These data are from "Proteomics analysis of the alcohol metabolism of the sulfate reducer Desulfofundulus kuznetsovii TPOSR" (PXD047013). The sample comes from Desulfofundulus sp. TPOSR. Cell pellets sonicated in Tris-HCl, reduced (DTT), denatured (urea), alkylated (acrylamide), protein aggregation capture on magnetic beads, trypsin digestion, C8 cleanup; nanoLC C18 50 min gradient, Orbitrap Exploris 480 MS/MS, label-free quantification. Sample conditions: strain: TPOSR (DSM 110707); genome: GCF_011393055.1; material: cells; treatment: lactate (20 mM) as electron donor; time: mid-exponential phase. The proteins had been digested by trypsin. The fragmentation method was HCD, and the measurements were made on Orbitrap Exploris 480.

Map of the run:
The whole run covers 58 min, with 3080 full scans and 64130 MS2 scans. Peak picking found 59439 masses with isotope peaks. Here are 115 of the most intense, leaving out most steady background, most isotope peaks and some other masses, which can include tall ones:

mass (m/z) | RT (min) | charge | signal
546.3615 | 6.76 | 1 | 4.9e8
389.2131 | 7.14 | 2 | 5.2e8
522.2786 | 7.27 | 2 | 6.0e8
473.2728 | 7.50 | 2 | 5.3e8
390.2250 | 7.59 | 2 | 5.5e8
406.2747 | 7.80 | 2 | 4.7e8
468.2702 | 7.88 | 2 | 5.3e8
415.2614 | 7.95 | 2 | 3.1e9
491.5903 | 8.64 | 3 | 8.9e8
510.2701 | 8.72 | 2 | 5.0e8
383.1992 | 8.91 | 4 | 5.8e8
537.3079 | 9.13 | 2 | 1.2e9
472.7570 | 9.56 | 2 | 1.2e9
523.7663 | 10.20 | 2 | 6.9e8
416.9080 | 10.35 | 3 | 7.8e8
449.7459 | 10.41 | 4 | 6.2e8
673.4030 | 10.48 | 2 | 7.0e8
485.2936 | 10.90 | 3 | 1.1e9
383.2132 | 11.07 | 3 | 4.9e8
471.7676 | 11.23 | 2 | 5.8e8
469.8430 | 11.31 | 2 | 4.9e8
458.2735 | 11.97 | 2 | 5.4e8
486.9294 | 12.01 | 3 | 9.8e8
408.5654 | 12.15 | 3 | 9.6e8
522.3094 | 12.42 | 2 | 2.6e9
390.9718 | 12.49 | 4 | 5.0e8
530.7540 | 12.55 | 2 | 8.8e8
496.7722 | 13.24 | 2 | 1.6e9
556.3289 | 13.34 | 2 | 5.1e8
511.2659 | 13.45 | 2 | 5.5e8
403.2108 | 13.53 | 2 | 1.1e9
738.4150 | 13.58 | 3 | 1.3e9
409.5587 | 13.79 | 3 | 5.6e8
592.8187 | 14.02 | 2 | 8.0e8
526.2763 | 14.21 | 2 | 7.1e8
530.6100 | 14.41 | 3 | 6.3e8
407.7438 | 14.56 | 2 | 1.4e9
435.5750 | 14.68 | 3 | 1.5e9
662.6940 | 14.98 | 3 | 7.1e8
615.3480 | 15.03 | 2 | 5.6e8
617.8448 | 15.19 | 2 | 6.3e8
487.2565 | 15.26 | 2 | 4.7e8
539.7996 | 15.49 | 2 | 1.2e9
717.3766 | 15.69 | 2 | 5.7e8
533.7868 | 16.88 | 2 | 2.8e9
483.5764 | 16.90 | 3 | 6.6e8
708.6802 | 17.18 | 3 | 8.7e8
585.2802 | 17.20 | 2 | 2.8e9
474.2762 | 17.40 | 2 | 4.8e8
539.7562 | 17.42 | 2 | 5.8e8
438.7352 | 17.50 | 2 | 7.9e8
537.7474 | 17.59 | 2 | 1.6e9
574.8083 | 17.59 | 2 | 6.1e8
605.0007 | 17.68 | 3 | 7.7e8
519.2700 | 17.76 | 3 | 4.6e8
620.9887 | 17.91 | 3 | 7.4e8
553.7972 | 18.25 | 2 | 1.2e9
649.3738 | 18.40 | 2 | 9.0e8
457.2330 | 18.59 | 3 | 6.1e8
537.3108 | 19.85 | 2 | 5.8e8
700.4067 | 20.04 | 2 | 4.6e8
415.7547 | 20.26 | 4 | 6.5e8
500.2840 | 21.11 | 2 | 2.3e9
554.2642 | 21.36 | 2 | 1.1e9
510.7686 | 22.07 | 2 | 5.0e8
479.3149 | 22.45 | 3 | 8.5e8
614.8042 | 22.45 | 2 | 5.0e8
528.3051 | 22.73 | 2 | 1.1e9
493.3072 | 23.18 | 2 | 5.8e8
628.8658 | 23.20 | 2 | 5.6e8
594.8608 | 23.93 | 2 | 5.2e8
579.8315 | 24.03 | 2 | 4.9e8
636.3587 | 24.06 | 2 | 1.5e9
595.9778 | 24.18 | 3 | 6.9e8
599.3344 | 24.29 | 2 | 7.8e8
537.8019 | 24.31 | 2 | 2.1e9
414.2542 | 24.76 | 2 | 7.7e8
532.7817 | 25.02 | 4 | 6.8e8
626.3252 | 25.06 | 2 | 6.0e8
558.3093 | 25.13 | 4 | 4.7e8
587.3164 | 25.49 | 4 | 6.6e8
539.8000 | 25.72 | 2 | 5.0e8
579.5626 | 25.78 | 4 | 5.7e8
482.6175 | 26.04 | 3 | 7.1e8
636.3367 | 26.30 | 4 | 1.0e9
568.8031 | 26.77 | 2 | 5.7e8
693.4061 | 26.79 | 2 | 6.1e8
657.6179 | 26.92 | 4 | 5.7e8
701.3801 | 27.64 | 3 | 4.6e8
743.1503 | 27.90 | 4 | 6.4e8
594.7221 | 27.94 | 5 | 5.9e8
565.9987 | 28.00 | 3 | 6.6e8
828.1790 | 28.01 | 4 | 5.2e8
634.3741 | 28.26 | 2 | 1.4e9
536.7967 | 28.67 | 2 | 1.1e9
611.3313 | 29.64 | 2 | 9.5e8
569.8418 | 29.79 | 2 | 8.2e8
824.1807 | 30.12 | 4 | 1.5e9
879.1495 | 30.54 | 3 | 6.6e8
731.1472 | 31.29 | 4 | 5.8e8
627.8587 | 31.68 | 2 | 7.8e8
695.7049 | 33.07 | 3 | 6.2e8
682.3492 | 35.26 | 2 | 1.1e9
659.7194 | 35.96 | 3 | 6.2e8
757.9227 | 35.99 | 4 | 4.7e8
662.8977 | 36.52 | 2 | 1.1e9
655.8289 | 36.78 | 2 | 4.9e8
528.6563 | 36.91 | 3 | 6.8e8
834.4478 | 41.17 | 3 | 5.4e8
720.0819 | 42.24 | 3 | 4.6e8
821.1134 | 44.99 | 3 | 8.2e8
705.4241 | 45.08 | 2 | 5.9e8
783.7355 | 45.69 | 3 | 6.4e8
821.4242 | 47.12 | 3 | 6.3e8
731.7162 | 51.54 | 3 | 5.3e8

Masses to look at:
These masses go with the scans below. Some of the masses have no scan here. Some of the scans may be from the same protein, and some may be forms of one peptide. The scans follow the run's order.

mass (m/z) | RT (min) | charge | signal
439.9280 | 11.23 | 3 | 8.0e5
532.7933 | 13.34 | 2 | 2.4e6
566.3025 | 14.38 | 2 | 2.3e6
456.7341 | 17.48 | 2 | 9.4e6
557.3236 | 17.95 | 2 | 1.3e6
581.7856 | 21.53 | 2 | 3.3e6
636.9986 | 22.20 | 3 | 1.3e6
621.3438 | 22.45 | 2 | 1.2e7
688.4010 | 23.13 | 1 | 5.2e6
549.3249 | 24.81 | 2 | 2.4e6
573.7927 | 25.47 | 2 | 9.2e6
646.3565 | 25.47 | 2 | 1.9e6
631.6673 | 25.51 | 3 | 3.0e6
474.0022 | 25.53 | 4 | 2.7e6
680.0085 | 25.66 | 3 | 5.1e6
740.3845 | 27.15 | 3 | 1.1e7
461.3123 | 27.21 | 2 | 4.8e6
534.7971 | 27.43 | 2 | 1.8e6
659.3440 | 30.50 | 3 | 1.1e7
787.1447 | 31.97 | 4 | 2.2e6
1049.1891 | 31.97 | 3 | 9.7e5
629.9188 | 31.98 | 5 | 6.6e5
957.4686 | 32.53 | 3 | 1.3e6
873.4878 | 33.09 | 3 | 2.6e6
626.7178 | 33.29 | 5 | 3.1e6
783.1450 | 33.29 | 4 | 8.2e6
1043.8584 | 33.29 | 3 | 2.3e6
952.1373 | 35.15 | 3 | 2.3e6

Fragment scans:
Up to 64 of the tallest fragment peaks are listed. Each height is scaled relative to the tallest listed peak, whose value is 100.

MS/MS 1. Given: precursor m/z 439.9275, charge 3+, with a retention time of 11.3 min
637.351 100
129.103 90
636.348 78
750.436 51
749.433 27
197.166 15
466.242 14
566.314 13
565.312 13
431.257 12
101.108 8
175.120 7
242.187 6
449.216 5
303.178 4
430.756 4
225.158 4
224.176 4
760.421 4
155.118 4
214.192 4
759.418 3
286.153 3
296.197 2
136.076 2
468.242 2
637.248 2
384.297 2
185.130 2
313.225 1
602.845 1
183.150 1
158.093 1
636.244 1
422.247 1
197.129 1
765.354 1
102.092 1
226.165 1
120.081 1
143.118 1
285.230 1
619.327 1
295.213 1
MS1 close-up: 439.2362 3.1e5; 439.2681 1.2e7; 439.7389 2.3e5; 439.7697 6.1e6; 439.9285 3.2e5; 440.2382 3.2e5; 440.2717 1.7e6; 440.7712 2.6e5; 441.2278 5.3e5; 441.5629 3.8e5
Proposed sequence: not identified

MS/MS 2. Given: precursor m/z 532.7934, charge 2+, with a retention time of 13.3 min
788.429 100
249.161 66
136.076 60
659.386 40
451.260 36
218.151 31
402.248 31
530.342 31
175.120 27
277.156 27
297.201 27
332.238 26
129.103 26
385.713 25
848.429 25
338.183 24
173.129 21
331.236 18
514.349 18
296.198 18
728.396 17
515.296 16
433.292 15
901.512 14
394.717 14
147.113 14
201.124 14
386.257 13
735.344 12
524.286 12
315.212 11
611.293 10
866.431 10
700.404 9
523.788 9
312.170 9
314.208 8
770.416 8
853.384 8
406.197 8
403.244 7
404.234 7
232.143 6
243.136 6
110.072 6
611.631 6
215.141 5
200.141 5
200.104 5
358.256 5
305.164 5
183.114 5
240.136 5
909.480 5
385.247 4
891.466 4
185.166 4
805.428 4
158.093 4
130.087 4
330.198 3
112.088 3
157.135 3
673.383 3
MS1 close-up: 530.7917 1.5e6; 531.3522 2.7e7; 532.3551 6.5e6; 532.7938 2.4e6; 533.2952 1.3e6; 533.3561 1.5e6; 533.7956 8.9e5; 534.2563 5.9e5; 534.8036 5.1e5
Proposed sequence: YLEEKGLGR (confident)
From: Leucine--tRNA ligase (leuS, A0A1M6FH36, Desulfofundulus thermosubterraneus)
Peak annotations: 112.088 [immonium R-NH3]; 136.076 [immonium Y]; 158.093 [y1-NH3]; 175.120 [y1]; 215.141 [int(LE-CO)]; 232.143 [y2]; 243.136 [int(LE)]; 249.161 [a2]; 277.156 [b2]; 330.198 [y6^2]; 385.713 [y7-H2O^2]; 394.717 [y7^2]; 402.248 [y4]; 406.197 [b3]; 451.260 [y8^2]; 523.788 [p-H2O^2]; 524.286 [p-H2O^2 isotope]; 530.342 [y5]; 659.386 [y6]; 770.416 [y7-H2O]; 788.429 [y7]; 901.512 [y8]

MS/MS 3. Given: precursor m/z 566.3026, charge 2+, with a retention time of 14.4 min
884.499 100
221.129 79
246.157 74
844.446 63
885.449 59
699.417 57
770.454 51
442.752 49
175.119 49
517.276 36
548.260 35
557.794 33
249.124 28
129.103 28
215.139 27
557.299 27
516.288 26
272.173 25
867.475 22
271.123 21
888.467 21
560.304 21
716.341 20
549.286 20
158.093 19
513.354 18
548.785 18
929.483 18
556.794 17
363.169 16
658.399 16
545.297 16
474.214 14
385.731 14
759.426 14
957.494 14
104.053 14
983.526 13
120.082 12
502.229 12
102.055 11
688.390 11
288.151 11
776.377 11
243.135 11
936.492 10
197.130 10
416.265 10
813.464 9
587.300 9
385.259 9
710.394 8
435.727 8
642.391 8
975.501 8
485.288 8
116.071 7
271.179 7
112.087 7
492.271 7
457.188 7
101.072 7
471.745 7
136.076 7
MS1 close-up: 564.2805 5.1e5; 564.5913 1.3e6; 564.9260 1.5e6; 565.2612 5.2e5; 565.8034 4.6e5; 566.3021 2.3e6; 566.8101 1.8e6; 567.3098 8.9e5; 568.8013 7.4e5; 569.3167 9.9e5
Proposed sequence: EIEAKWQAR with an M+1 precursor (confident)
From: Leucine--tRNA ligase (leuS, A0A1M6FH36, Desulfofundulus thermosubterraneus)
Peak annotations: 101.072 [immonium Q]; 102.055 [a1]; 112.087 [immonium R-NH3]; 158.093 [y1-NH3]; 175.119 [y1]; 215.139 [a2]; 243.135 [b2]; 246.157 [y2]; 492.271 [y8-H2O^2]; 556.794 [p-H2O^2]; 557.299 [p-H2O^2 isotope]; 688.390 [y5]; 759.426 [y6]; 885.449 [b7]; 888.467 [y7]

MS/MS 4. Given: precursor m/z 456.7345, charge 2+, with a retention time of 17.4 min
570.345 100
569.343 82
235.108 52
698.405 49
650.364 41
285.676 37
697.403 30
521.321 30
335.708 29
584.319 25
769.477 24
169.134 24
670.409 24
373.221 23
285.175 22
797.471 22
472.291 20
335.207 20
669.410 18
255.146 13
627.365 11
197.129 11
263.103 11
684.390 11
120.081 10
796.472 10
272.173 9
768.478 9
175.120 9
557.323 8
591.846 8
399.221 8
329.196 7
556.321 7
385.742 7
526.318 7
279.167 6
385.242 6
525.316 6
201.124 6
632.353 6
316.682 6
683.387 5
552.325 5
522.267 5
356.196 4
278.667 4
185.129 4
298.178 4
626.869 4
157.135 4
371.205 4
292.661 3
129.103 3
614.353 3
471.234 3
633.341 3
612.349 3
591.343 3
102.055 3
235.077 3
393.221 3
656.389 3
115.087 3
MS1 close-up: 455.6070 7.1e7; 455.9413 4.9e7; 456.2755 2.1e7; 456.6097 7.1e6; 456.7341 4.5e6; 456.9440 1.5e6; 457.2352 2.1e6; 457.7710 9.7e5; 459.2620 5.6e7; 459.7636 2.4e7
Proposed sequence: DFEFARK (fairly confident)
From: Leucine--tRNA ligase (leuS, A0A1M6FH36, Desulfofundulus thermosubterraneus)
Peak annotations: 102.055 [immonium E]; 120.081 [immonium F]; 129.103 [y1-H2O]; 235.108 [a2]; 263.103 [b2]; 316.682 [y5-H2O^2]; 399.221 [y6^2]; 521.321 [y4]; 632.353 [y5-H2O]; 633.341 [y5-NH3]; 650.364 [y5]

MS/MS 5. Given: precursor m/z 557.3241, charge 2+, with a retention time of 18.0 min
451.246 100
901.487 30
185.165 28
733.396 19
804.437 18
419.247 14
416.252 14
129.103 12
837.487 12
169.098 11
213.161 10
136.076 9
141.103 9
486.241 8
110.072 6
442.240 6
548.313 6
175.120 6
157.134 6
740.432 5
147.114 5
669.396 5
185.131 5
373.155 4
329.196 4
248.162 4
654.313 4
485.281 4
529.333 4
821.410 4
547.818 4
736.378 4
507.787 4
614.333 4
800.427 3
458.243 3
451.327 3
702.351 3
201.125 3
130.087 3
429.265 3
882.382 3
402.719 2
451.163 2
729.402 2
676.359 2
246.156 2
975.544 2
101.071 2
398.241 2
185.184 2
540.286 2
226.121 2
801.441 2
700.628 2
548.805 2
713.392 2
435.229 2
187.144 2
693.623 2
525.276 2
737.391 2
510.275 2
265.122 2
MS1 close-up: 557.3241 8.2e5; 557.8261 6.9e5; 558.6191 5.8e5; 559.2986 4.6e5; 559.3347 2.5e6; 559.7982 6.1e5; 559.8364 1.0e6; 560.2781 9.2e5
Proposed sequence: VLPAGM(+15.99)LPATK (confident)
From: N-acetyl-gamma-glutamyl-phosphate reductase (argC, A0A1M6J209, Desulfofundulus thermosubterraneus)
Peak annotations: 129.103 [y1-H2O]; 130.087 [y1-NH3]; 141.103 [int(PA-CO)]; 147.114 [y1]; 169.098 [int(PA)]; 185.165 [a2]; 213.161 [b2]; 226.121 [int(PAG)]; 248.162 [y2]; 373.155 [int(PAGM(+15.99))]; 398.241 [y4-H2O]; 402.719 [y8^2]; 416.252 [y4]; 419.247 [y9-CH4SO^2]; 442.240 [y9-H2O^2]; 451.246 [y9^2]; 486.241 [int(PAGM(+15.99)L)]; 507.787 [y10^2]; 529.333 [y5]; 548.313 [p-H2O^2]; 548.805 [p-NH3^2]; 669.396 [y7-CH4SO]; 733.396 [y7]; 740.432 [y8-CH4SO]; 804.437 [y8]; 837.487 [y9-CH4SO]; 901.487 [y9]

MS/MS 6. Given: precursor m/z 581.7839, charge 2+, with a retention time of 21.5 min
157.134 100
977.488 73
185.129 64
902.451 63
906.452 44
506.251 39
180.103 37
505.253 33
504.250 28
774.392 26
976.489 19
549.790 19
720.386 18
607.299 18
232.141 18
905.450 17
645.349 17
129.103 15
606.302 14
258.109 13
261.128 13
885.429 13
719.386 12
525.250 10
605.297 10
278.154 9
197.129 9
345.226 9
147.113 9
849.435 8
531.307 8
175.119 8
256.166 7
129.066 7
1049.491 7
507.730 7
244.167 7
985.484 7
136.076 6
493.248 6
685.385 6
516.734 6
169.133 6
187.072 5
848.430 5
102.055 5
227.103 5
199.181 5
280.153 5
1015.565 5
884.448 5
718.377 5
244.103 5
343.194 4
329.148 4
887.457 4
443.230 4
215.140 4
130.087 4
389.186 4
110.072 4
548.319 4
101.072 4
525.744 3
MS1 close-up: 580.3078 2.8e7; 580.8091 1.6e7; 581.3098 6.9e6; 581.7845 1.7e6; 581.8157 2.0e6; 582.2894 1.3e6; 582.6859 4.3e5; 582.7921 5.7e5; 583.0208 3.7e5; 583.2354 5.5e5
Proposed sequence: IM(+15.99)QENWIGR (fairly confident)
From: Leucine--tRNA ligase (leuS, A0A1M6FH36, Desulfofundulus thermosubterraneus)
Peak annotations: 101.072 [immonium Q]; 102.055 [immonium E]; 175.119 [y1]; 197.129 [b2-CH4SO]; 232.141 [y2]; 261.128 [b2]; 345.226 [y3]; 389.186 [b3]; 493.248 [y8-CH4SO^2]; 516.734 [y8-NH3^2]; 525.250 [y8^2]; 531.307 [y4]; 549.790 [p-CH4SO^2]; 645.349 [y5]; 774.392 [y6]; 884.448 [y7-H2O]; 885.429 [y7-NH3]; 902.451 [y7]; 985.484 [y8-CH4SO]; 1049.491 [y8]

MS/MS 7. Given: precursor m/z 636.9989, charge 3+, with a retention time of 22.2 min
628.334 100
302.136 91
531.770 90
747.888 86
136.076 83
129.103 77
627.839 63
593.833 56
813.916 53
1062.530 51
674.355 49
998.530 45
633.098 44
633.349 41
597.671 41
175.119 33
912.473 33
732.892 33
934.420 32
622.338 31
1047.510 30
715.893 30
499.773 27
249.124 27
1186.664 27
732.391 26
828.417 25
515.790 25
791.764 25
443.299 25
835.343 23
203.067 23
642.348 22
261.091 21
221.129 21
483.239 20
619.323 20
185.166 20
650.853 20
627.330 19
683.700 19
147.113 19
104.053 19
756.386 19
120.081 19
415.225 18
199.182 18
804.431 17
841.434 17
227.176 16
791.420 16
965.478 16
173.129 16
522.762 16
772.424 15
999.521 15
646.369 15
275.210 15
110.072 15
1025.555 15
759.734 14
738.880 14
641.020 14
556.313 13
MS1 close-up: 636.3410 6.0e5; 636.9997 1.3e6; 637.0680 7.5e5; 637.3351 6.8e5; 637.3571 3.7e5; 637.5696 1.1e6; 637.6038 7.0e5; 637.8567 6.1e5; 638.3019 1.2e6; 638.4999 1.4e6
Proposed sequence: SDVIFTALPHGHAM(+15.99)AVAR (fairly confident)
From: N-acetyl-gamma-glutamyl-phosphate reductase (argC, A0A1M6J209, Desulfofundulus thermosubterraneus)
Peak annotations: 104.053 [immonium M]; 110.072 [immonium H]; 120.081 [immonium F]; 175.119 [y1]; 203.067 [b2]; 302.136 [b3]; 415.225 [b4]; 483.239 [y9^2]; 499.773 [y10-CH4SO^2]; 531.770 [y10^2]; 674.355 [y13^2]; 715.893 [y14-CH4SO^2]; 738.880 [y14-H2O^2]; 747.888 [y14^2]; 804.431 [y15^2]; 828.417 [y8]; 965.478 [y9]; 998.530 [y10-CH4SO]; 1062.530 [y10]

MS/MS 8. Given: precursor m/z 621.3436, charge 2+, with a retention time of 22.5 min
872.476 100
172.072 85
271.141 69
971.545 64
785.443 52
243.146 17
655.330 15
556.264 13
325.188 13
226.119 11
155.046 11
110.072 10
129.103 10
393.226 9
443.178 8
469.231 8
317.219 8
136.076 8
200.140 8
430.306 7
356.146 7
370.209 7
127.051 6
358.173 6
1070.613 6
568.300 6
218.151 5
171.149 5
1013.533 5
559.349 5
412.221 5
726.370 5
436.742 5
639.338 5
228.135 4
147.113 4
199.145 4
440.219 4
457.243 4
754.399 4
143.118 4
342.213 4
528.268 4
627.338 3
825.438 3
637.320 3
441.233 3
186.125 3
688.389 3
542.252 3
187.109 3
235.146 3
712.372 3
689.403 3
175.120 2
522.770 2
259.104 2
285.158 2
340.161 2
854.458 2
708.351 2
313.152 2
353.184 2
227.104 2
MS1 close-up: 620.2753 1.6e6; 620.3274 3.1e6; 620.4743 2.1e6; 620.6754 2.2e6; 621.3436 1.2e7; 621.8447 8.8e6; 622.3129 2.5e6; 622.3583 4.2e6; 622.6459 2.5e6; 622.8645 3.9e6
Proposed sequence: GNVVSPEEIVAK (confident)
From: Leucine--tRNA ligase (leuS, A0A1M6FH36, Desulfofundulus thermosubterraneus)
Peak annotations: 129.103 [y1-H2O]; 147.113 [y1]; 155.046 [b2-NH3]; 171.149 [int(VV-CO)]; 172.072 [b2]; 187.109 [int(VS)]; 199.145 [int(VV)]; 200.140 [y2-H2O]; 218.151 [y2]; 227.104 [int(PE)]; 243.146 [a3]; 271.141 [b3]; 317.219 [y3]; 342.213 [a4]; 353.184 [b4-NH3]; 356.146 [int(PEE)]; 370.209 [b4]; 393.226 [y7^2]; 430.306 [y4]; 436.742 [y8^2]; 440.219 [b5-NH3]; 443.178 [int(SPEE)]; 457.243 [b5]; 469.231 [int(PEEI)]; 559.349 [y5]; 568.300 [int(PEEIV)]; 639.338 [int(PEEIVA)]; 688.389 [y6]; 785.443 [y7]; 854.458 [y8-H2O]; 872.476 [y8]; 971.545 [y9]; 1070.613 [y10]

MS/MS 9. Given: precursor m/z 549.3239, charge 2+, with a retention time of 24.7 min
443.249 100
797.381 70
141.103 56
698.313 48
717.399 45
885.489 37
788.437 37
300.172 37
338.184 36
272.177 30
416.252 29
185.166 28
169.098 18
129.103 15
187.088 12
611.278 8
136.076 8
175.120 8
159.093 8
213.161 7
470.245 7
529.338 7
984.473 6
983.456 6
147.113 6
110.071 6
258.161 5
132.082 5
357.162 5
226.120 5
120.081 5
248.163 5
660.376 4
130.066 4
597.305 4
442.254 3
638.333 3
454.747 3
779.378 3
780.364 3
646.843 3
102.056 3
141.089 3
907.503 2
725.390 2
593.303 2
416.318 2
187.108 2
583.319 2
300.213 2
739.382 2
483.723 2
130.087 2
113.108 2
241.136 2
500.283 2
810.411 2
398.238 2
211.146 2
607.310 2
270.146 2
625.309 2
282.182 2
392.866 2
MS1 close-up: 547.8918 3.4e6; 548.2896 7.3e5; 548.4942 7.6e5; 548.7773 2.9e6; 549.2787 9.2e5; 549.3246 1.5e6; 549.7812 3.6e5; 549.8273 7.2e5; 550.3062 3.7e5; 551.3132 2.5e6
Compared with scan 5, the neutral mass is about 16.00 Da lighter. Shared peaks include that scan's b2, y1, y2, y4 and y5. Moved by the same mass, divided by the ion's charge: that scan's y7 to 717.399, y8 to 788.437, y9 to 885.489, y9^2 to 443.249.
Proposed sequence: VLPAGMLPATK (confident)
From: N-acetyl-gamma-glutamyl-phosphate reductase (argC, A0A1M6J209, Desulfofundulus thermosubterraneus)
Peak annotations: 129.103 [y1-H2O]; 130.087 [y1-NH3]; 147.113 [y1]; 185.166 [a2]; 213.161 [b2]; 226.120 [int(PAG)]; 248.163 [y2]; 270.146 [int(PAT)]; 282.182 [int(LPA)]; 357.162 [int(PAGM)]; 398.238 [y4-H2O]; 416.252 [y4]; 443.249 [y9^2]; 470.245 [int(PAGML)]; 529.338 [y5]; 660.376 [y6]; 717.399 [y7]; 788.437 [y8]; 885.489 [y9]

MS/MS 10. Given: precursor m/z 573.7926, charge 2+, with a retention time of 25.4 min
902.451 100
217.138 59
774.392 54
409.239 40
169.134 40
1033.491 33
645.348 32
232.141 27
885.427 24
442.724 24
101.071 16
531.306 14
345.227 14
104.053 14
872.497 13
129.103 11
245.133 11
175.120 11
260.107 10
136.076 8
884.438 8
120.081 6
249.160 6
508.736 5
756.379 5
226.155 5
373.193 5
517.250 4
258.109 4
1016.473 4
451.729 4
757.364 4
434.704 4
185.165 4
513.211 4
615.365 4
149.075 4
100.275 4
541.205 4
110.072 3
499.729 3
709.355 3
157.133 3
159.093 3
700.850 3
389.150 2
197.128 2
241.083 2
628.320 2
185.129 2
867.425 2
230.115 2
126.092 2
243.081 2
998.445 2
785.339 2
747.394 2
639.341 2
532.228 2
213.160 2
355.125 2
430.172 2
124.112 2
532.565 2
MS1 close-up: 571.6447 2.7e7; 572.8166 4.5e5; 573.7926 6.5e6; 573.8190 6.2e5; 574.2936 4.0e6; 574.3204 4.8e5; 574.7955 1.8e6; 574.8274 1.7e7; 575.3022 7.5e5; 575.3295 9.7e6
Compared with scan 6, the neutral mass is about 15.98 Da lighter. Shared peaks include scan 6's y1, y2, y3, y4, y5, y6 and y7. Shifted by that mass, divided by the ion's charge: that scan's y8 to 1033.491, y8^2 to 517.250.
Proposed sequence: IMQENWIGR (confident)
From: Leucine--tRNA ligase (leuS, A0A1M6FH36, Desulfofundulus thermosubterraneus)
Peak annotations: 101.071 [immonium Q]; 104.053 [immonium M]; 159.093 [immonium W]; 175.120 [y1]; 217.138 [a2]; 230.115 [int(QE-CO)]; 232.141 [y2]; 245.133 [b2]; 258.109 [int(QE)]; 260.107 [int(MQ)]; 345.227 [y3]; 373.193 [b3]; 389.150 [int(MQE)]; 430.172 [int(ENW)]; 442.724 [y7-H2O^2]; 451.729 [y7^2]; 508.736 [y8-NH3^2]; 517.250 [y8^2]; 531.306 [y4]; 628.320 [y5-NH3]; 645.348 [y5]; 756.379 [y6-H2O]; 757.364 [y6-NH3]; 774.392 [y6]; 785.339 [b6-NH3]; 884.438 [y7-H2O]; 885.427 [y7-NH3]; 902.451 [y7]; 1016.473 [y8-NH3]; 1033.491 [y8]

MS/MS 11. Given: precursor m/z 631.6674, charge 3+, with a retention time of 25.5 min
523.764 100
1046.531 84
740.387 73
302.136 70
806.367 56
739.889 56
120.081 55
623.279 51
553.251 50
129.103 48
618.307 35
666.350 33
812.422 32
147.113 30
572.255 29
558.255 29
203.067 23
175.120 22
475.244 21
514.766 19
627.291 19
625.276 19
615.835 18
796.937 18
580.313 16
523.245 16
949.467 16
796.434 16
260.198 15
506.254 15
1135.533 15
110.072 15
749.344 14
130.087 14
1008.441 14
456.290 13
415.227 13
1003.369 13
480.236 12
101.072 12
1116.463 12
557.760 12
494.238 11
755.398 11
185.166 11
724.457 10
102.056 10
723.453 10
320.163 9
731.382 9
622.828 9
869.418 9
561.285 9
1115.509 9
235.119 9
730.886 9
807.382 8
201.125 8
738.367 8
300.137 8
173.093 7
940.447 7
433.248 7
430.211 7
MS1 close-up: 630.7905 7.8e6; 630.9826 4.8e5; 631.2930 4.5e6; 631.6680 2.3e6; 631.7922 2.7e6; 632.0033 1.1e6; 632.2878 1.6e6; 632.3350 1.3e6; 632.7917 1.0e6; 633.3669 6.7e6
Against scan 7, the neutral mass is about 15.99 Da lighter. Shared peaks include scan 7's b2, b3 and y1. Shifted by that mass, divided by the ion's charge: that scan's y8 to 812.422, y9 to 949.467, y9^2 to 475.244, y10 to 1046.531, y10^2 to 523.764.
Proposed sequence: SDVIFTALPHGHAMAVAR (confident)
From: N-acetyl-gamma-glutamyl-phosphate reductase (argC, A0A1M6J209, Desulfofundulus thermosubterraneus)
Peak annotations: 110.072 [immonium H]; 120.081 [immonium F]; 173.093 [int(TA)]; 175.120 [y1]; 203.067 [b2]; 235.119 [int(PH)]; 302.136 [b3]; 320.163 [int(FTA)]; 433.248 [int(IFTA)]; 475.244 [y9^2]; 523.764 [y10^2]; 580.313 [y11^2]; 615.835 [y12^2]; 666.350 [y13^2]; 730.886 [y14-H2O^2]; 731.382 [y14-NH3^2]; 738.367 [y7-NH3]; 739.889 [y14^2]; 740.387 [y14^2 isotope]; 755.398 [y7]; 796.434 [y15^2]; 796.937 [y15^2 isotope]; 812.422 [y8]; 949.467 [y9]; 1046.531 [y10]

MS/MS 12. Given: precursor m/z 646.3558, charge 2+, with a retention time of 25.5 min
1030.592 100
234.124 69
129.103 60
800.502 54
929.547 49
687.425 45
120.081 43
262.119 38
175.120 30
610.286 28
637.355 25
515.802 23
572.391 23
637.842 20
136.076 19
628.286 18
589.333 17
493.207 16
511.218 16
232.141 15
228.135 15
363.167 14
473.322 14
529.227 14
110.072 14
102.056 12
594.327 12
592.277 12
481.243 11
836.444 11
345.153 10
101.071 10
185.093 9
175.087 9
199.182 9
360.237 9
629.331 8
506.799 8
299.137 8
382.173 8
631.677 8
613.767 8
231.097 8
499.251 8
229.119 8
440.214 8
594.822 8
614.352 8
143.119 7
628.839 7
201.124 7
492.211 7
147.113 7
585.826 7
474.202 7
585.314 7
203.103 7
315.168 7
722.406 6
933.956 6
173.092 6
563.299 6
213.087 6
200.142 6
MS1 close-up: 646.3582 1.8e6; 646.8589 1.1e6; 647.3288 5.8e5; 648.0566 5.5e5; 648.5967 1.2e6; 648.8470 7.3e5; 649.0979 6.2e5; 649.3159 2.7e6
Proposed sequence: NFTELDVIKGR (confident)
From: Uncharacterized protein (GFC01_00750, A0A6N7INC6, Desulfofundulus thermobenzoicus)
Peak annotations: 102.056 [immonium E]; 120.081 [immonium F]; 175.120 [y1]; 201.124 [int(LD-CO)]; 203.103 [int(TE-CO)]; 213.087 [int(TE-H2O)]; 229.119 [int(LD)]; 231.097 [int(TE)]; 232.141 [y2]; 234.124 [a2]; 262.119 [b2]; 345.153 [b3-H2O]; 360.237 [y3]; 363.167 [b3]; 473.322 [y4]; 474.202 [b4-H2O]; 492.211 [b4]; 506.799 [y9-H2O^2]; 515.802 [y9^2]; 572.391 [y5]; 589.333 [y10^2]; 637.355 [p-H2O^2]; 637.842 [p-NH3^2]; 687.425 [y6]; 800.502 [y7]; 929.547 [y8]; 1030.592 [y9]

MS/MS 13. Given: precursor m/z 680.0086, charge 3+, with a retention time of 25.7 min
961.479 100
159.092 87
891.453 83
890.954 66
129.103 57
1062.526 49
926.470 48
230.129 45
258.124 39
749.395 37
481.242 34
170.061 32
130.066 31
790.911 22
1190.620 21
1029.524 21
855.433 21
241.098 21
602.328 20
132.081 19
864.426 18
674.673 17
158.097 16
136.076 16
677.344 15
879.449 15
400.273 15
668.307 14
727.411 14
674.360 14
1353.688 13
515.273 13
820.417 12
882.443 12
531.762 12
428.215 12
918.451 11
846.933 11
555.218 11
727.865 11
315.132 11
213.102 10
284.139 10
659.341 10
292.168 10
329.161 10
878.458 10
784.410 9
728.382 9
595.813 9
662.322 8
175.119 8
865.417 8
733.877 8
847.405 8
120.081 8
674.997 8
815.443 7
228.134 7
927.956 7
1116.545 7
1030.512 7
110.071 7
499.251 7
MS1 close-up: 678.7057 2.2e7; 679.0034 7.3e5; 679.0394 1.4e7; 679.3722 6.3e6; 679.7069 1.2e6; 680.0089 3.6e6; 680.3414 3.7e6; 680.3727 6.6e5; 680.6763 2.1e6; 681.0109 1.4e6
Proposed sequence: WAAENLYKTPDFSDRPK (confident)
From: Leucine--tRNA ligase (leuS, A0A1M6FH36, Desulfofundulus thermosubterraneus)
Peak annotations: 120.081 [immonium F]; 129.103 [y1-H2O]; 136.076 [immonium Y]; 159.092 [immonium W]; 228.134 [int(NL)]; 230.129 [a2]; 258.124 [b2]; 292.168 [int(YK)]; 315.132 [int(AEN)]; 329.161 [b3]; 400.273 [y3]; 428.215 [int(AENL)]; 481.242 [y8^2]; 531.762 [y9^2]; 555.218 [b5-NH3]; 595.813 [y10^2]; 602.328 [y5]; 668.307 [b6-NH3]; 677.344 [y11^2]; 749.395 [y6]; 790.911 [y13^2]; 847.405 [y7-NH3]; 855.433 [y14^2]; 864.426 [y7]; 882.443 [y15-NH3^2]; 890.954 [y15^2]; 891.453 [y15^2 isotope]; 926.470 [y16^2]; 961.479 [y8]; 1062.526 [y9]; 1190.620 [y10]; 1353.688 [y11]

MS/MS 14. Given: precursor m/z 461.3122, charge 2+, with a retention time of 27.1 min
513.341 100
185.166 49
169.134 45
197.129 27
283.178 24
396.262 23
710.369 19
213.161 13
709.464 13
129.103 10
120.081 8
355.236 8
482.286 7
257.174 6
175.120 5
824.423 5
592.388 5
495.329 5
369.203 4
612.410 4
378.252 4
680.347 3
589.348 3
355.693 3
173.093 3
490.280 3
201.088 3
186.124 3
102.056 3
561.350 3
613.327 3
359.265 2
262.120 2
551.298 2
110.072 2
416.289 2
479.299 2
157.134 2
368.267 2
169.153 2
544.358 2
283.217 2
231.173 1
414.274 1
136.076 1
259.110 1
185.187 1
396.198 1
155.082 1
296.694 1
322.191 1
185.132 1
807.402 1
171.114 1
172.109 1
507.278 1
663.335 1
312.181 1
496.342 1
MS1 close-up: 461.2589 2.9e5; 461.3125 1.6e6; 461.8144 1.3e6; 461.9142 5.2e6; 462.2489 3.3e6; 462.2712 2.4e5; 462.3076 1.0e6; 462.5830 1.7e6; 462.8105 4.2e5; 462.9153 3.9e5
Proposed sequence: VIPVPGKLV (confident)
From: Leucine--tRNA ligase (leuS, A0A1M6FH36, Desulfofundulus thermosubterraneus)
Peak annotations: 155.082 [int(PG)]; 169.134 [int(PV-CO)]; 185.166 [a2]; 186.124 [int(GK)]; 197.129 [int(PV)]; 213.161 [b2]; 231.173 [y2]; 257.174 [y5^2]; 283.178 [int(PGK)]; 355.236 [y7^2]; 359.265 [y3]; 396.262 [int(PGKL)]; 416.289 [y4]; 479.299 [int(PVPGK)]; 513.341 [y5]; 592.388 [int(PVPGKL)]; 612.410 [y6]; 709.464 [y7]

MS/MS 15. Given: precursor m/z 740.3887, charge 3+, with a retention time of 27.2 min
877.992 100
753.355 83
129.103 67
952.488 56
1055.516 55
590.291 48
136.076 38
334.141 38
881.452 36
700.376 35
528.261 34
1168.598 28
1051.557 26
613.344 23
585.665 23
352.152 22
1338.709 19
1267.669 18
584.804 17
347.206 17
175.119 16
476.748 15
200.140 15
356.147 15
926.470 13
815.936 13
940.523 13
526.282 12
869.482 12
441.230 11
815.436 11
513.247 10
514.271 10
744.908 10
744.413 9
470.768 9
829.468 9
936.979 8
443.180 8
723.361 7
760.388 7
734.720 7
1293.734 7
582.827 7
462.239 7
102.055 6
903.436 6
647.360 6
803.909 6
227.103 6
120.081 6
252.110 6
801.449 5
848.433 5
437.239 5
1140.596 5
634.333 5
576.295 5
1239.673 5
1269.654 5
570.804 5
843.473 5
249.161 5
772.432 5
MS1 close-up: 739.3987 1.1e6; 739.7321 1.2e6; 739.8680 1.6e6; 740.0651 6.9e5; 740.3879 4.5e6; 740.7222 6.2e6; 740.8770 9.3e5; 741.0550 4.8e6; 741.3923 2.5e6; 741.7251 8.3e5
Proposed sequence: SRGNVVSPEEIVAKYGADTAR (confident)
From: Leucine--tRNA ligase (leuS, A0A1M6FH36, Desulfofundulus thermosubterraneus)
Peak annotations: 102.055 [immonium E]; 136.076 [immonium Y]; 175.119 [y1]; 200.140 [int(AK)]; 227.103 [int(PE)]; 347.206 [y3]; 356.147 [int(PEE)]; 441.230 [y8^2]; 443.180 [int(SPEE)]; 476.748 [y9^2]; 514.271 [b5]; 526.282 [y10^2]; 528.261 [b10^2]; 576.295 [b11-NH3^2]; 582.827 [y11^2]; 584.804 [b11^2]; 590.291 [y6]; 613.344 [b6]; 634.333 [b12^2]; 700.376 [b7]; 734.720 [p-NH3^3]; 753.355 [y7]; 760.388 [y14^2]; 803.909 [y15^2]; 815.436 [b15^2]; 815.936 [b15^2 isotope]; 881.452 [y8]; 926.470 [b9]; 936.979 [b18^2]; 952.488 [y9]; 1051.557 [y10]; 1055.516 [b10]; 1168.598 [b11]; 1239.673 [a12]; 1267.669 [b12]; 1338.709 [b13]

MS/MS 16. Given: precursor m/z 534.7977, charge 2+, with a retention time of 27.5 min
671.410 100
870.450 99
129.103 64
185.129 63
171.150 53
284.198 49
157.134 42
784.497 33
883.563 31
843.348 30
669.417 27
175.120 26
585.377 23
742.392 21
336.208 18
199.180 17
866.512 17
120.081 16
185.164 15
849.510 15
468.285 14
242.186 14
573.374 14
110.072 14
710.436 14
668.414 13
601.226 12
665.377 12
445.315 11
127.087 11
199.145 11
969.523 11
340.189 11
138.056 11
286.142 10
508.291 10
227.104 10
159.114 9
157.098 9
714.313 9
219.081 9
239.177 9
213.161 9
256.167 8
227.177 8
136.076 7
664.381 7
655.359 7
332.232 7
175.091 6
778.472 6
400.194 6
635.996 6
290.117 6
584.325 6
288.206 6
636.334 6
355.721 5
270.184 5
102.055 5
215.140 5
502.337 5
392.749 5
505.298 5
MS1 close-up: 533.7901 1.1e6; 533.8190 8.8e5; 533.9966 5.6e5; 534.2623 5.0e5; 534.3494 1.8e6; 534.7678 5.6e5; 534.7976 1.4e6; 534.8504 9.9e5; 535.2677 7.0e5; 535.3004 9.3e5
Proposed sequence: VVGASFGYLR (confident)
From: Sporulation integral membrane protein YtvI (SAMN02745219_00295, A0A1M6B3M9, Desulfofundulus thermosubterraneus)
Peak annotations: 120.081 [immonium F]; 136.076 [immonium Y]; 171.150 [a2]; 175.120 [y1]; 199.145 [b2]; 256.167 [b3]; 288.206 [y2]; 508.291 [y4]; 655.359 [y5]; 742.392 [y6]; 870.450 [y8]; 969.523 [y9]

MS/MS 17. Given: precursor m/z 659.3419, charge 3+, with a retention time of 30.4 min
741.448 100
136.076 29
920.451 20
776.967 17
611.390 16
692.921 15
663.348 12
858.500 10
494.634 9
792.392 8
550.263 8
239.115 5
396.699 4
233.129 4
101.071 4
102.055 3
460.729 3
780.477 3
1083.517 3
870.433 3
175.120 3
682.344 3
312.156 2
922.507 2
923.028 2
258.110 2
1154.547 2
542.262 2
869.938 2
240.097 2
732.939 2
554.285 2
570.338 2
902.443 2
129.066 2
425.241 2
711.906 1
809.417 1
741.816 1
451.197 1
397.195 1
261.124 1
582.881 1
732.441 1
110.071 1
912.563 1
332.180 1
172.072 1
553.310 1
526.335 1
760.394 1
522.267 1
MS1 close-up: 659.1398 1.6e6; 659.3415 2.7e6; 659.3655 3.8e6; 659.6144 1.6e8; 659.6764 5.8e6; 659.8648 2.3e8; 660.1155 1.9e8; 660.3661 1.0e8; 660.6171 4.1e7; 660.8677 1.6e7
Proposed sequence: GNVVSPEEIVAKYGADTAR (tentative)
From: Leucine--tRNA ligase (leuS, A0A1M6FH36, Desulfofundulus thermosubterraneus), if the peptide is right
Peak annotations: 102.055 [immonium E]; 136.076 [immonium Y]; 172.072 [b2]; 175.120 [y1]; 554.285 [b6]; 760.394 [y14^2]

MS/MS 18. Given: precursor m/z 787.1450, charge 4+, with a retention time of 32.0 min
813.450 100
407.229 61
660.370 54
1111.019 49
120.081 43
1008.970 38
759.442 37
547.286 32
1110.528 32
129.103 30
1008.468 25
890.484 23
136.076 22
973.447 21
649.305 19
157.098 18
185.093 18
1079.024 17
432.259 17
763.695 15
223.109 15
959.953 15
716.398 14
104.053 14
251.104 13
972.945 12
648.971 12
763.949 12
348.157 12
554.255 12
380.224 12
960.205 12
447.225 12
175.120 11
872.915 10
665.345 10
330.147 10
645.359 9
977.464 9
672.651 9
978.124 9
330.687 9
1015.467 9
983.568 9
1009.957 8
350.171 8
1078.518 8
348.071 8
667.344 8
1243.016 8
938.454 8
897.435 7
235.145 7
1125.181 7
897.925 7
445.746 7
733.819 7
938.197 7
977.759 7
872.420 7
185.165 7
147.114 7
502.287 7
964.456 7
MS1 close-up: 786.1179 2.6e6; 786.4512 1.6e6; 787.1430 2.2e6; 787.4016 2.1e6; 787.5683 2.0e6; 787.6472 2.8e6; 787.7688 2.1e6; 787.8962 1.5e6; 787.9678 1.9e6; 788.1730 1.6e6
Proposed sequence: FKTM(+15.99)QGYHVLHPMGWDAFGLPAENAAIK (tentative) / FKTMQGYHVLHPM(+15.99)GWDAFGLPAENAAIK (tentative)
Positional isomers that this scan does not fully resolve.
From: Leucine--tRNA ligase (leuS, A0A1M6FH36, Desulfofundulus thermosubterraneus)
Peak annotations under the best match: 104.053 [immonium M]; 120.081 [immonium F]; 129.103 [y1-H2O]; 136.076 [immonium Y]; 147.114 [y1]; 407.229 [y8^2]; 645.359 [y6]; 648.971 [b16^3]; 649.305 [b16^3 isotope]; 672.651 [b17^3]; 716.398 [y7]; 813.450 [y8]; 972.945 [b16^2]; 973.447 [b16^2 isotope]; 983.568 [y10]; 1008.468 [b17^2]; 1008.970 [b17^2 isotope]; 1110.528 [b19^2]

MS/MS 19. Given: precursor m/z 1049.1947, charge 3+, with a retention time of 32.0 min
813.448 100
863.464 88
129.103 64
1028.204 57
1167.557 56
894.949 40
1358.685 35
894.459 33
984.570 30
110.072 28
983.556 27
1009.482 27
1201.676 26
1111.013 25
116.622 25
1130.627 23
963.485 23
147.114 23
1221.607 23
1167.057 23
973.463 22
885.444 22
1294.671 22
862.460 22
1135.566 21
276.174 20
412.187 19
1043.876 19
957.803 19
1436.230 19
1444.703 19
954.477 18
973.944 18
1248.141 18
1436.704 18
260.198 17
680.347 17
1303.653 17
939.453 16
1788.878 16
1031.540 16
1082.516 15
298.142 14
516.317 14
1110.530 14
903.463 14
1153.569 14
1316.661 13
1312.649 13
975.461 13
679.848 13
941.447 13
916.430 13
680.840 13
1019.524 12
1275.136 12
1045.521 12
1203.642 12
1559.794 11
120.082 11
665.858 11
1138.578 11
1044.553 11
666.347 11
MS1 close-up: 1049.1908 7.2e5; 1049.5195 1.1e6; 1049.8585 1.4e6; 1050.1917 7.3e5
Proposed sequence: FKTM(+15.99)QGYHVLHPMGWDAFGLPAENAAIK (confident)
From: Leucine--tRNA ligase (leuS, A0A1M6FH36, Desulfofundulus thermosubterraneus)
Peak annotations: 110.072 [immonium H]; 120.082 [immonium F]; 129.103 [y1-H2O]; 147.114 [y1]; 260.198 [y2]; 276.174 [b2]; 298.142 [int(PAE)]; 412.187 [int(PAEN)]; 516.317 [y5]; 679.848 [b11^2]; 680.347 [b11^2 isotope]; 813.448 [y8]; 885.444 [y17-H2O^2]; 894.459 [y17^2]; 954.477 [y18-NH3^2]; 983.556 [y10]; 1009.482 [b8]; 1019.524 [y19^2]; 1110.530 [b19^2]; 1130.627 [y11]; 1167.057 [b20^2]; 1167.557 [b20^2 isotope]; 1201.676 [y12]; 1221.607 [b10]; 1294.671 [b11-CH4SO]; 1316.661 [y13]; 1358.685 [b11]; 1559.794 [y15]

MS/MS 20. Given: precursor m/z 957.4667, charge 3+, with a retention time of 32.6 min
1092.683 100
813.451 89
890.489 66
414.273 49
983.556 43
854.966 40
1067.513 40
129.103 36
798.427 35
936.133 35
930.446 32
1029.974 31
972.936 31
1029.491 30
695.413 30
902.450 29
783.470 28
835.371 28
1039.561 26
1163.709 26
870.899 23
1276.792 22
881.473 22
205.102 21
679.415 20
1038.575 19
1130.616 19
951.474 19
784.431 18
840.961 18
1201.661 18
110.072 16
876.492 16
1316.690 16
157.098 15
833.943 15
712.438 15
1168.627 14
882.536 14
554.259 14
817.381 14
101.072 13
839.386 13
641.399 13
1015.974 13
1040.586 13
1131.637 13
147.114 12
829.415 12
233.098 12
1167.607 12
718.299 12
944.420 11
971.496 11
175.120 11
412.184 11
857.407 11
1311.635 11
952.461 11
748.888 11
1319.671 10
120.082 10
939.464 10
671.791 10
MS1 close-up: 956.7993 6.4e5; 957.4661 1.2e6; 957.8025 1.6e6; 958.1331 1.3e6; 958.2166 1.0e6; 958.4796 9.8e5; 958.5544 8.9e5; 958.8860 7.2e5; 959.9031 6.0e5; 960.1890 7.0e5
Relative to scan 19, this peptide measures about 275.18 Da lighter. Shared peaks include that scan's y1, y8, y10, y11, y12 and y13. Shifted by that mass, divided by the ion's charge: that scan's b19^2 to 972.936 (b17^2 here).
Proposed sequence: TMQGYHVLHPM(+15.99)GWDAFGLPAENAAIK (fairly confident)
From: Leucine--tRNA ligase (leuS, A0A1M6FH36, Desulfofundulus thermosubterraneus)
Peak annotations: 101.072 [immonium Q]; 110.072 [immonium H]; 120.082 [immonium F]; 129.103 [y1-H2O]; 147.114 [y1]; 205.102 [a2]; 233.098 [b2]; 412.184 [int(PAEN)]; 554.259 [int(PAENAA)]; 718.299 [b6]; 813.451 [y8]; 817.381 [b7]; 835.371 [b14^2]; 870.899 [b15^2]; 902.450 [y17^2]; 930.446 [b8]; 936.133 [p-CH4SO^3]; 944.420 [b16^2]; 951.474 [p-H2O^3]; 972.936 [b17^2]; 983.556 [y10]; 1029.491 [b18^2]; 1067.513 [b9]; 1130.616 [y11]; 1201.661 [y12]; 1316.690 [y13]; 1319.671 [y24^2]
Another precursor seems to contribute: VDKHSTGGVGDKTTLVLAPLVAAAGVPVAK (3+, m/z 957.89): 414.273 [y4]; 641.399 [y7]; 712.438 [y8]; 1092.683 [y12]

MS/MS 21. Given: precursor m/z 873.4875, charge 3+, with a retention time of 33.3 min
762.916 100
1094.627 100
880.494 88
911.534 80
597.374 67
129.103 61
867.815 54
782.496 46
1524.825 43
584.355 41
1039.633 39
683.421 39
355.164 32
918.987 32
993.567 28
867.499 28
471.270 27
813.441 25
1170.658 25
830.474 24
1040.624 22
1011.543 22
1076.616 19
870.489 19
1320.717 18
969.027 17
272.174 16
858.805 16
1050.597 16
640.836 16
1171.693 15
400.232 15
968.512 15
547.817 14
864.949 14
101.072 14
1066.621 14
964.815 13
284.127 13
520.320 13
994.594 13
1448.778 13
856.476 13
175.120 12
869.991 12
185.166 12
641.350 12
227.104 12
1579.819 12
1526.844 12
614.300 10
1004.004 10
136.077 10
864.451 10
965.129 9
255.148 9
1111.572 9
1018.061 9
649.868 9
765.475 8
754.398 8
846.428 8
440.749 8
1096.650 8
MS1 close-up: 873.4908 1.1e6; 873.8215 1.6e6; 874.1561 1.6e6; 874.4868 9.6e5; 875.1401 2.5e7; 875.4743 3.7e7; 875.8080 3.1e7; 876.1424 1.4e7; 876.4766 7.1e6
Proposed sequence: ER(+14.02)VVVPADITPAR(+14.02)M(+15.99)QEVVLAQPR (tentative) / E(+14.02)RVVVPADITPAR(+14.02)M(+15.99)QEVVLAQPR (tentative)
Positional isomers that this scan does not fully resolve.
From: a variant or close relative of Leucine--tRNA ligase (leuS, A0A1M6FH36, Desulfofundulus thermosubterraneus), if the peptide is right
Peak annotations under the best match: 101.072 [immonium Q]; 175.120 [y1]; 255.148 [y2-NH3]; 272.174 [y2]; 284.127 [int(PAD)]; 400.232 [y3]; 440.749 [b8^2]; 471.270 [y4]; 547.817 [b10^2]; 584.355 [y5]; 597.374 [b5]; 683.421 [y6]; 754.398 [y13-NH3^2]; 762.916 [y13^2]; 765.475 [b7]; 782.496 [y7]; 813.441 [y14^2]; 830.474 [y22^3]; 867.499 [p-H2O^3]; 867.815 [p-NH3^3]; 869.991 [y15^2]; 870.489 [y15^2 isotope]; 880.494 [b8]; 911.534 [y8]; 918.987 [b16^2]; 968.512 [b17^2]; 993.567 [b9]; 1011.543 [y18^2]; 1018.061 [b18^2]; 1076.616 [b10-H2O]; 1094.627 [b10]; 1524.825 [y13]

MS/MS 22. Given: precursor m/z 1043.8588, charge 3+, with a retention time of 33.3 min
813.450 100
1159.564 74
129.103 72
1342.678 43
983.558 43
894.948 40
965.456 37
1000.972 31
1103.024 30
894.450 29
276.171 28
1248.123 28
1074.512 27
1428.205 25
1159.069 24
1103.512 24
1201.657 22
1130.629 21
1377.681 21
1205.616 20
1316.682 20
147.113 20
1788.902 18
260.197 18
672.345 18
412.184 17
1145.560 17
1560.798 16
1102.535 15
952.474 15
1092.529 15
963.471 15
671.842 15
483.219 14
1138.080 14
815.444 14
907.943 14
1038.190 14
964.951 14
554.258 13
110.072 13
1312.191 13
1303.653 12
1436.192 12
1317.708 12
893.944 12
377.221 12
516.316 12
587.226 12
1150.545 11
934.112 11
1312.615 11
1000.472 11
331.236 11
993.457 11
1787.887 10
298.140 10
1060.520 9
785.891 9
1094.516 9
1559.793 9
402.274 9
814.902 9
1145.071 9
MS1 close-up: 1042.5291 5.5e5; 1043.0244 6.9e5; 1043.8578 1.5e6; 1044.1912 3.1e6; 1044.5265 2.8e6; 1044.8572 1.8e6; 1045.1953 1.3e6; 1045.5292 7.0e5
Compared with scan 19, this peptide measures about 16.01 Da lighter. Shared peaks include that scan's y5, y8, y10, y11, y12, y13, y15 and y17^2. Moved by the same mass, divided by the ion's charge: that scan's b8 to 993.457, b10 to 1205.616, b11 to 1342.678, b11^2 to 671.842, b19^2 to 1102.535.
Proposed sequence: FKTMQGYHVLHPMGWDAFGLPAENAAIK (confident)
From: Leucine--tRNA ligase (leuS, A0A1M6FH36, Desulfofundulus thermosubterraneus)
Peak annotations: 110.072 [immonium H]; 129.103 [y1-H2O]; 147.113 [y1]; 260.197 [y2]; 276.171 [b2]; 298.140 [int(PAE)]; 331.236 [y3]; 377.221 [b3]; 402.274 [y4]; 412.184 [int(PAEN)]; 483.219 [int(PAENA)]; 516.316 [y5]; 554.258 [int(PAENAA)]; 587.226 [int(PMGWD)]; 671.842 [b11^2]; 672.345 [b11^2 isotope]; 785.891 [b13^2]; 813.450 [y8]; 894.450 [y17^2]; 894.948 [y17^2 isotope]; 964.951 [b16^2]; 983.558 [y10]; 993.457 [b8]; 1000.472 [b17^2]; 1038.190 [p-NH3^3]; 1074.512 [b9-H2O]; 1092.529 [b9]; 1102.535 [b19^2]; 1130.629 [y11]; 1150.545 [b20-NH3^2]; 1159.069 [b20^2]; 1201.657 [y12]; 1205.616 [b10]; 1316.682 [y13]; 1342.678 [b11]; 1559.793 [y15]; 1560.798 [y15 isotope]; 1787.887 [y17]; 1788.902 [y17 isotope]

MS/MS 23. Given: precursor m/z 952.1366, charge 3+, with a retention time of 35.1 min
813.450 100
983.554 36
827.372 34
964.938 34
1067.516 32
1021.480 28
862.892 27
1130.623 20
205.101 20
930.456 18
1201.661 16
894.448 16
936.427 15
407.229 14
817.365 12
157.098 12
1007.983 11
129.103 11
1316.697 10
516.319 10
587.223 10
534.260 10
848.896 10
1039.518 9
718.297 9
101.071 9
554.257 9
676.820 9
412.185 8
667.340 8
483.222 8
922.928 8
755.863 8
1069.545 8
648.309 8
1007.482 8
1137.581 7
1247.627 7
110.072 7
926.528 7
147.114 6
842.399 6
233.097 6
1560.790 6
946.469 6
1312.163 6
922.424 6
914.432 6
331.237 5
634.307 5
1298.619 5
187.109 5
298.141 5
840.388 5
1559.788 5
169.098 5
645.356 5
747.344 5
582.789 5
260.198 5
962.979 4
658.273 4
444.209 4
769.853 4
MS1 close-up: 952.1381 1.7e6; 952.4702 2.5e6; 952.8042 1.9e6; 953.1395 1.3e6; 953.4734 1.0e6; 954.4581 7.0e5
Compared with scan 20, this peptide measures about 15.99 Da lighter. Recurring here: that scan's b8, b9, y1, y8, y10, y11, y12 and y13. Moved by the same mass, divided by the ion's charge: that scan's b14^2 to 827.372, b15^2 to 862.892, b16^2 to 936.427, b17^2 to 964.938, b18^2 to 1021.480.
Proposed sequence: TMQGYHVLHPMGWDAFGLPAENAAIK (confident)
From: Leucine--tRNA ligase (leuS, A0A1M6FH36, Desulfofundulus thermosubterraneus)
Peak annotations: 101.071 [immonium Q]; 110.072 [immonium H]; 129.103 [y1-H2O]; 147.114 [y1]; 169.098 [int(PA)]; 205.101 [a2]; 233.097 [b2]; 260.198 [y2]; 298.141 [int(PAE)]; 331.237 [y3]; 407.229 [y8^2]; 412.185 [int(PAEN)]; 483.222 [int(PAENA)]; 516.319 [y5]; 534.260 [b9^2]; 554.257 [int(PAENAA)]; 582.789 [b10^2]; 645.356 [y6]; 648.309 [b11^2]; 658.273 [int(PMGWDA)]; 676.820 [b12^2]; 718.297 [b6]; 769.853 [b13^2]; 813.450 [y8]; 817.365 [b7]; 827.372 [b14^2]; 862.892 [b15^2]; 894.448 [y17^2]; 926.528 [y9]; 930.456 [b8]; 936.427 [b16^2]; 946.469 [p-NH3^3]; 962.979 [y18^2]; 964.938 [b17^2]; 983.554 [y10]; 1021.480 [b18^2]; 1039.518 [a9]; 1067.516 [b9]; 1130.623 [y11]; 1137.581 [y21^2]; 1201.661 [y12]; 1247.627 [y23^2]; 1316.697 [y13]; 1559.788 [y15]; 1560.790 [y15 isotope]

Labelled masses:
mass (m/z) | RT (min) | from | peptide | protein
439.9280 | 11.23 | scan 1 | unlabelled | -
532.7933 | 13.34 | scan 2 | YLEEKGLGR | leuS
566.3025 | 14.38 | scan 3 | EIEAKWQAR with an M+1 precursor | leuS
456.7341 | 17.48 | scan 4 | DFEFARK | leuS
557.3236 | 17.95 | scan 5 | VLPAGM(+15.99)LPATK | argC
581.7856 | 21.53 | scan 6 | IM(+15.99)QENWIGR | leuS
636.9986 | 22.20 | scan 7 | SDVIFTALPHGHAM(+15.99)AVAR | argC
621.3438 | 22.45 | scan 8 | GNVVSPEEIVAK | leuS
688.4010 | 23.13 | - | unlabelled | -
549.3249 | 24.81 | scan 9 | VLPAGMLPATK | argC
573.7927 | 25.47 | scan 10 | IMQENWIGR | leuS
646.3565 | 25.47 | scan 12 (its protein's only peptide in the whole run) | NFTELDVIKGR | Uncharacterized protein (A0A6N7INC6) (rests on one peptide)
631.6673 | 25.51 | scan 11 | SDVIFTALPHGHAMAVAR | argC
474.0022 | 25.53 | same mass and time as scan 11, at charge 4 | SDVIFTALPHGHAMAVAR | argC
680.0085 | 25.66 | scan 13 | WAAENLYKTPDFSDRPK | leuS
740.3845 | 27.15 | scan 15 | SRGNVVSPEEIVAKYGADTAR | leuS
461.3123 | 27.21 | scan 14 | VIPVPGKLV | leuS
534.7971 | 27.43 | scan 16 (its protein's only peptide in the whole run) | VVGASFGYLR | Sporulation integral membrane protein YtvI (A0A1M6B3M9) (rests on one peptide)
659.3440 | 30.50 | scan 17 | GNVVSPEEIVAKYGADTAR (uncertain) | leuS, if the peptide is right
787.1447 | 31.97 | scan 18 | FKTM(+15.99)QGYHVLHPMGWDAFGLPAENAAIK (site uncertain) | leuS
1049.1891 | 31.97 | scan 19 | FKTM(+15.99)QGYHVLHPMGWDAFGLPAENAAIK | leuS
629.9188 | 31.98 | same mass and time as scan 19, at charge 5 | FKTM(+15.99)QGYHVLHPMGWDAFGLPAENAAIK | leuS
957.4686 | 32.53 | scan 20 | TMQGYHVLHPM(+15.99)GWDAFGLPAENAAIK | leuS
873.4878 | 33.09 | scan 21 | ER(+14.02)VVVPADITPAR(+14.02)M(+15.99)QEVVLAQPR (only a guess) | a variant or close relative of leuS, if the peptide is right
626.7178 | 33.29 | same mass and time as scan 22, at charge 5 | FKTMQGYHVLHPMGWDAFGLPAENAAIK | leuS
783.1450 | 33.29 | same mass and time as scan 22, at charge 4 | FKTMQGYHVLHPMGWDAFGLPAENAAIK | leuS
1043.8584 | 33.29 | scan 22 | FKTMQGYHVLHPMGWDAFGLPAENAAIK | leuS
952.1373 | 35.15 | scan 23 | TMQGYHVLHPMGWDAFGLPAENAAIK | leuS

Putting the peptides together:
- Scans 2, 3, 4, 6, 8, 10, 13, 14, 15, 18, 19, 20, 22 and 23: 10 peptides of Leucine--tRNA ligase (leuS, A0A1M6FH36, Desulfofundulus thermosubterraneus). These scans cover residues 58-83, 114-141, 268-276, 398-404, 456-464, 636-656 and 863-871 of its 876 residues. Scans 17 and 21 may belong here too.
- Scans 5, 7, 9 and 11: 2 peptides of N-acetyl-gamma-glutamyl-phosphate reductase (argC, A0A1M6J209, Desulfofundulus thermosubterraneus). These scans cover residues 75-92 and 281-291 of its 352 residues.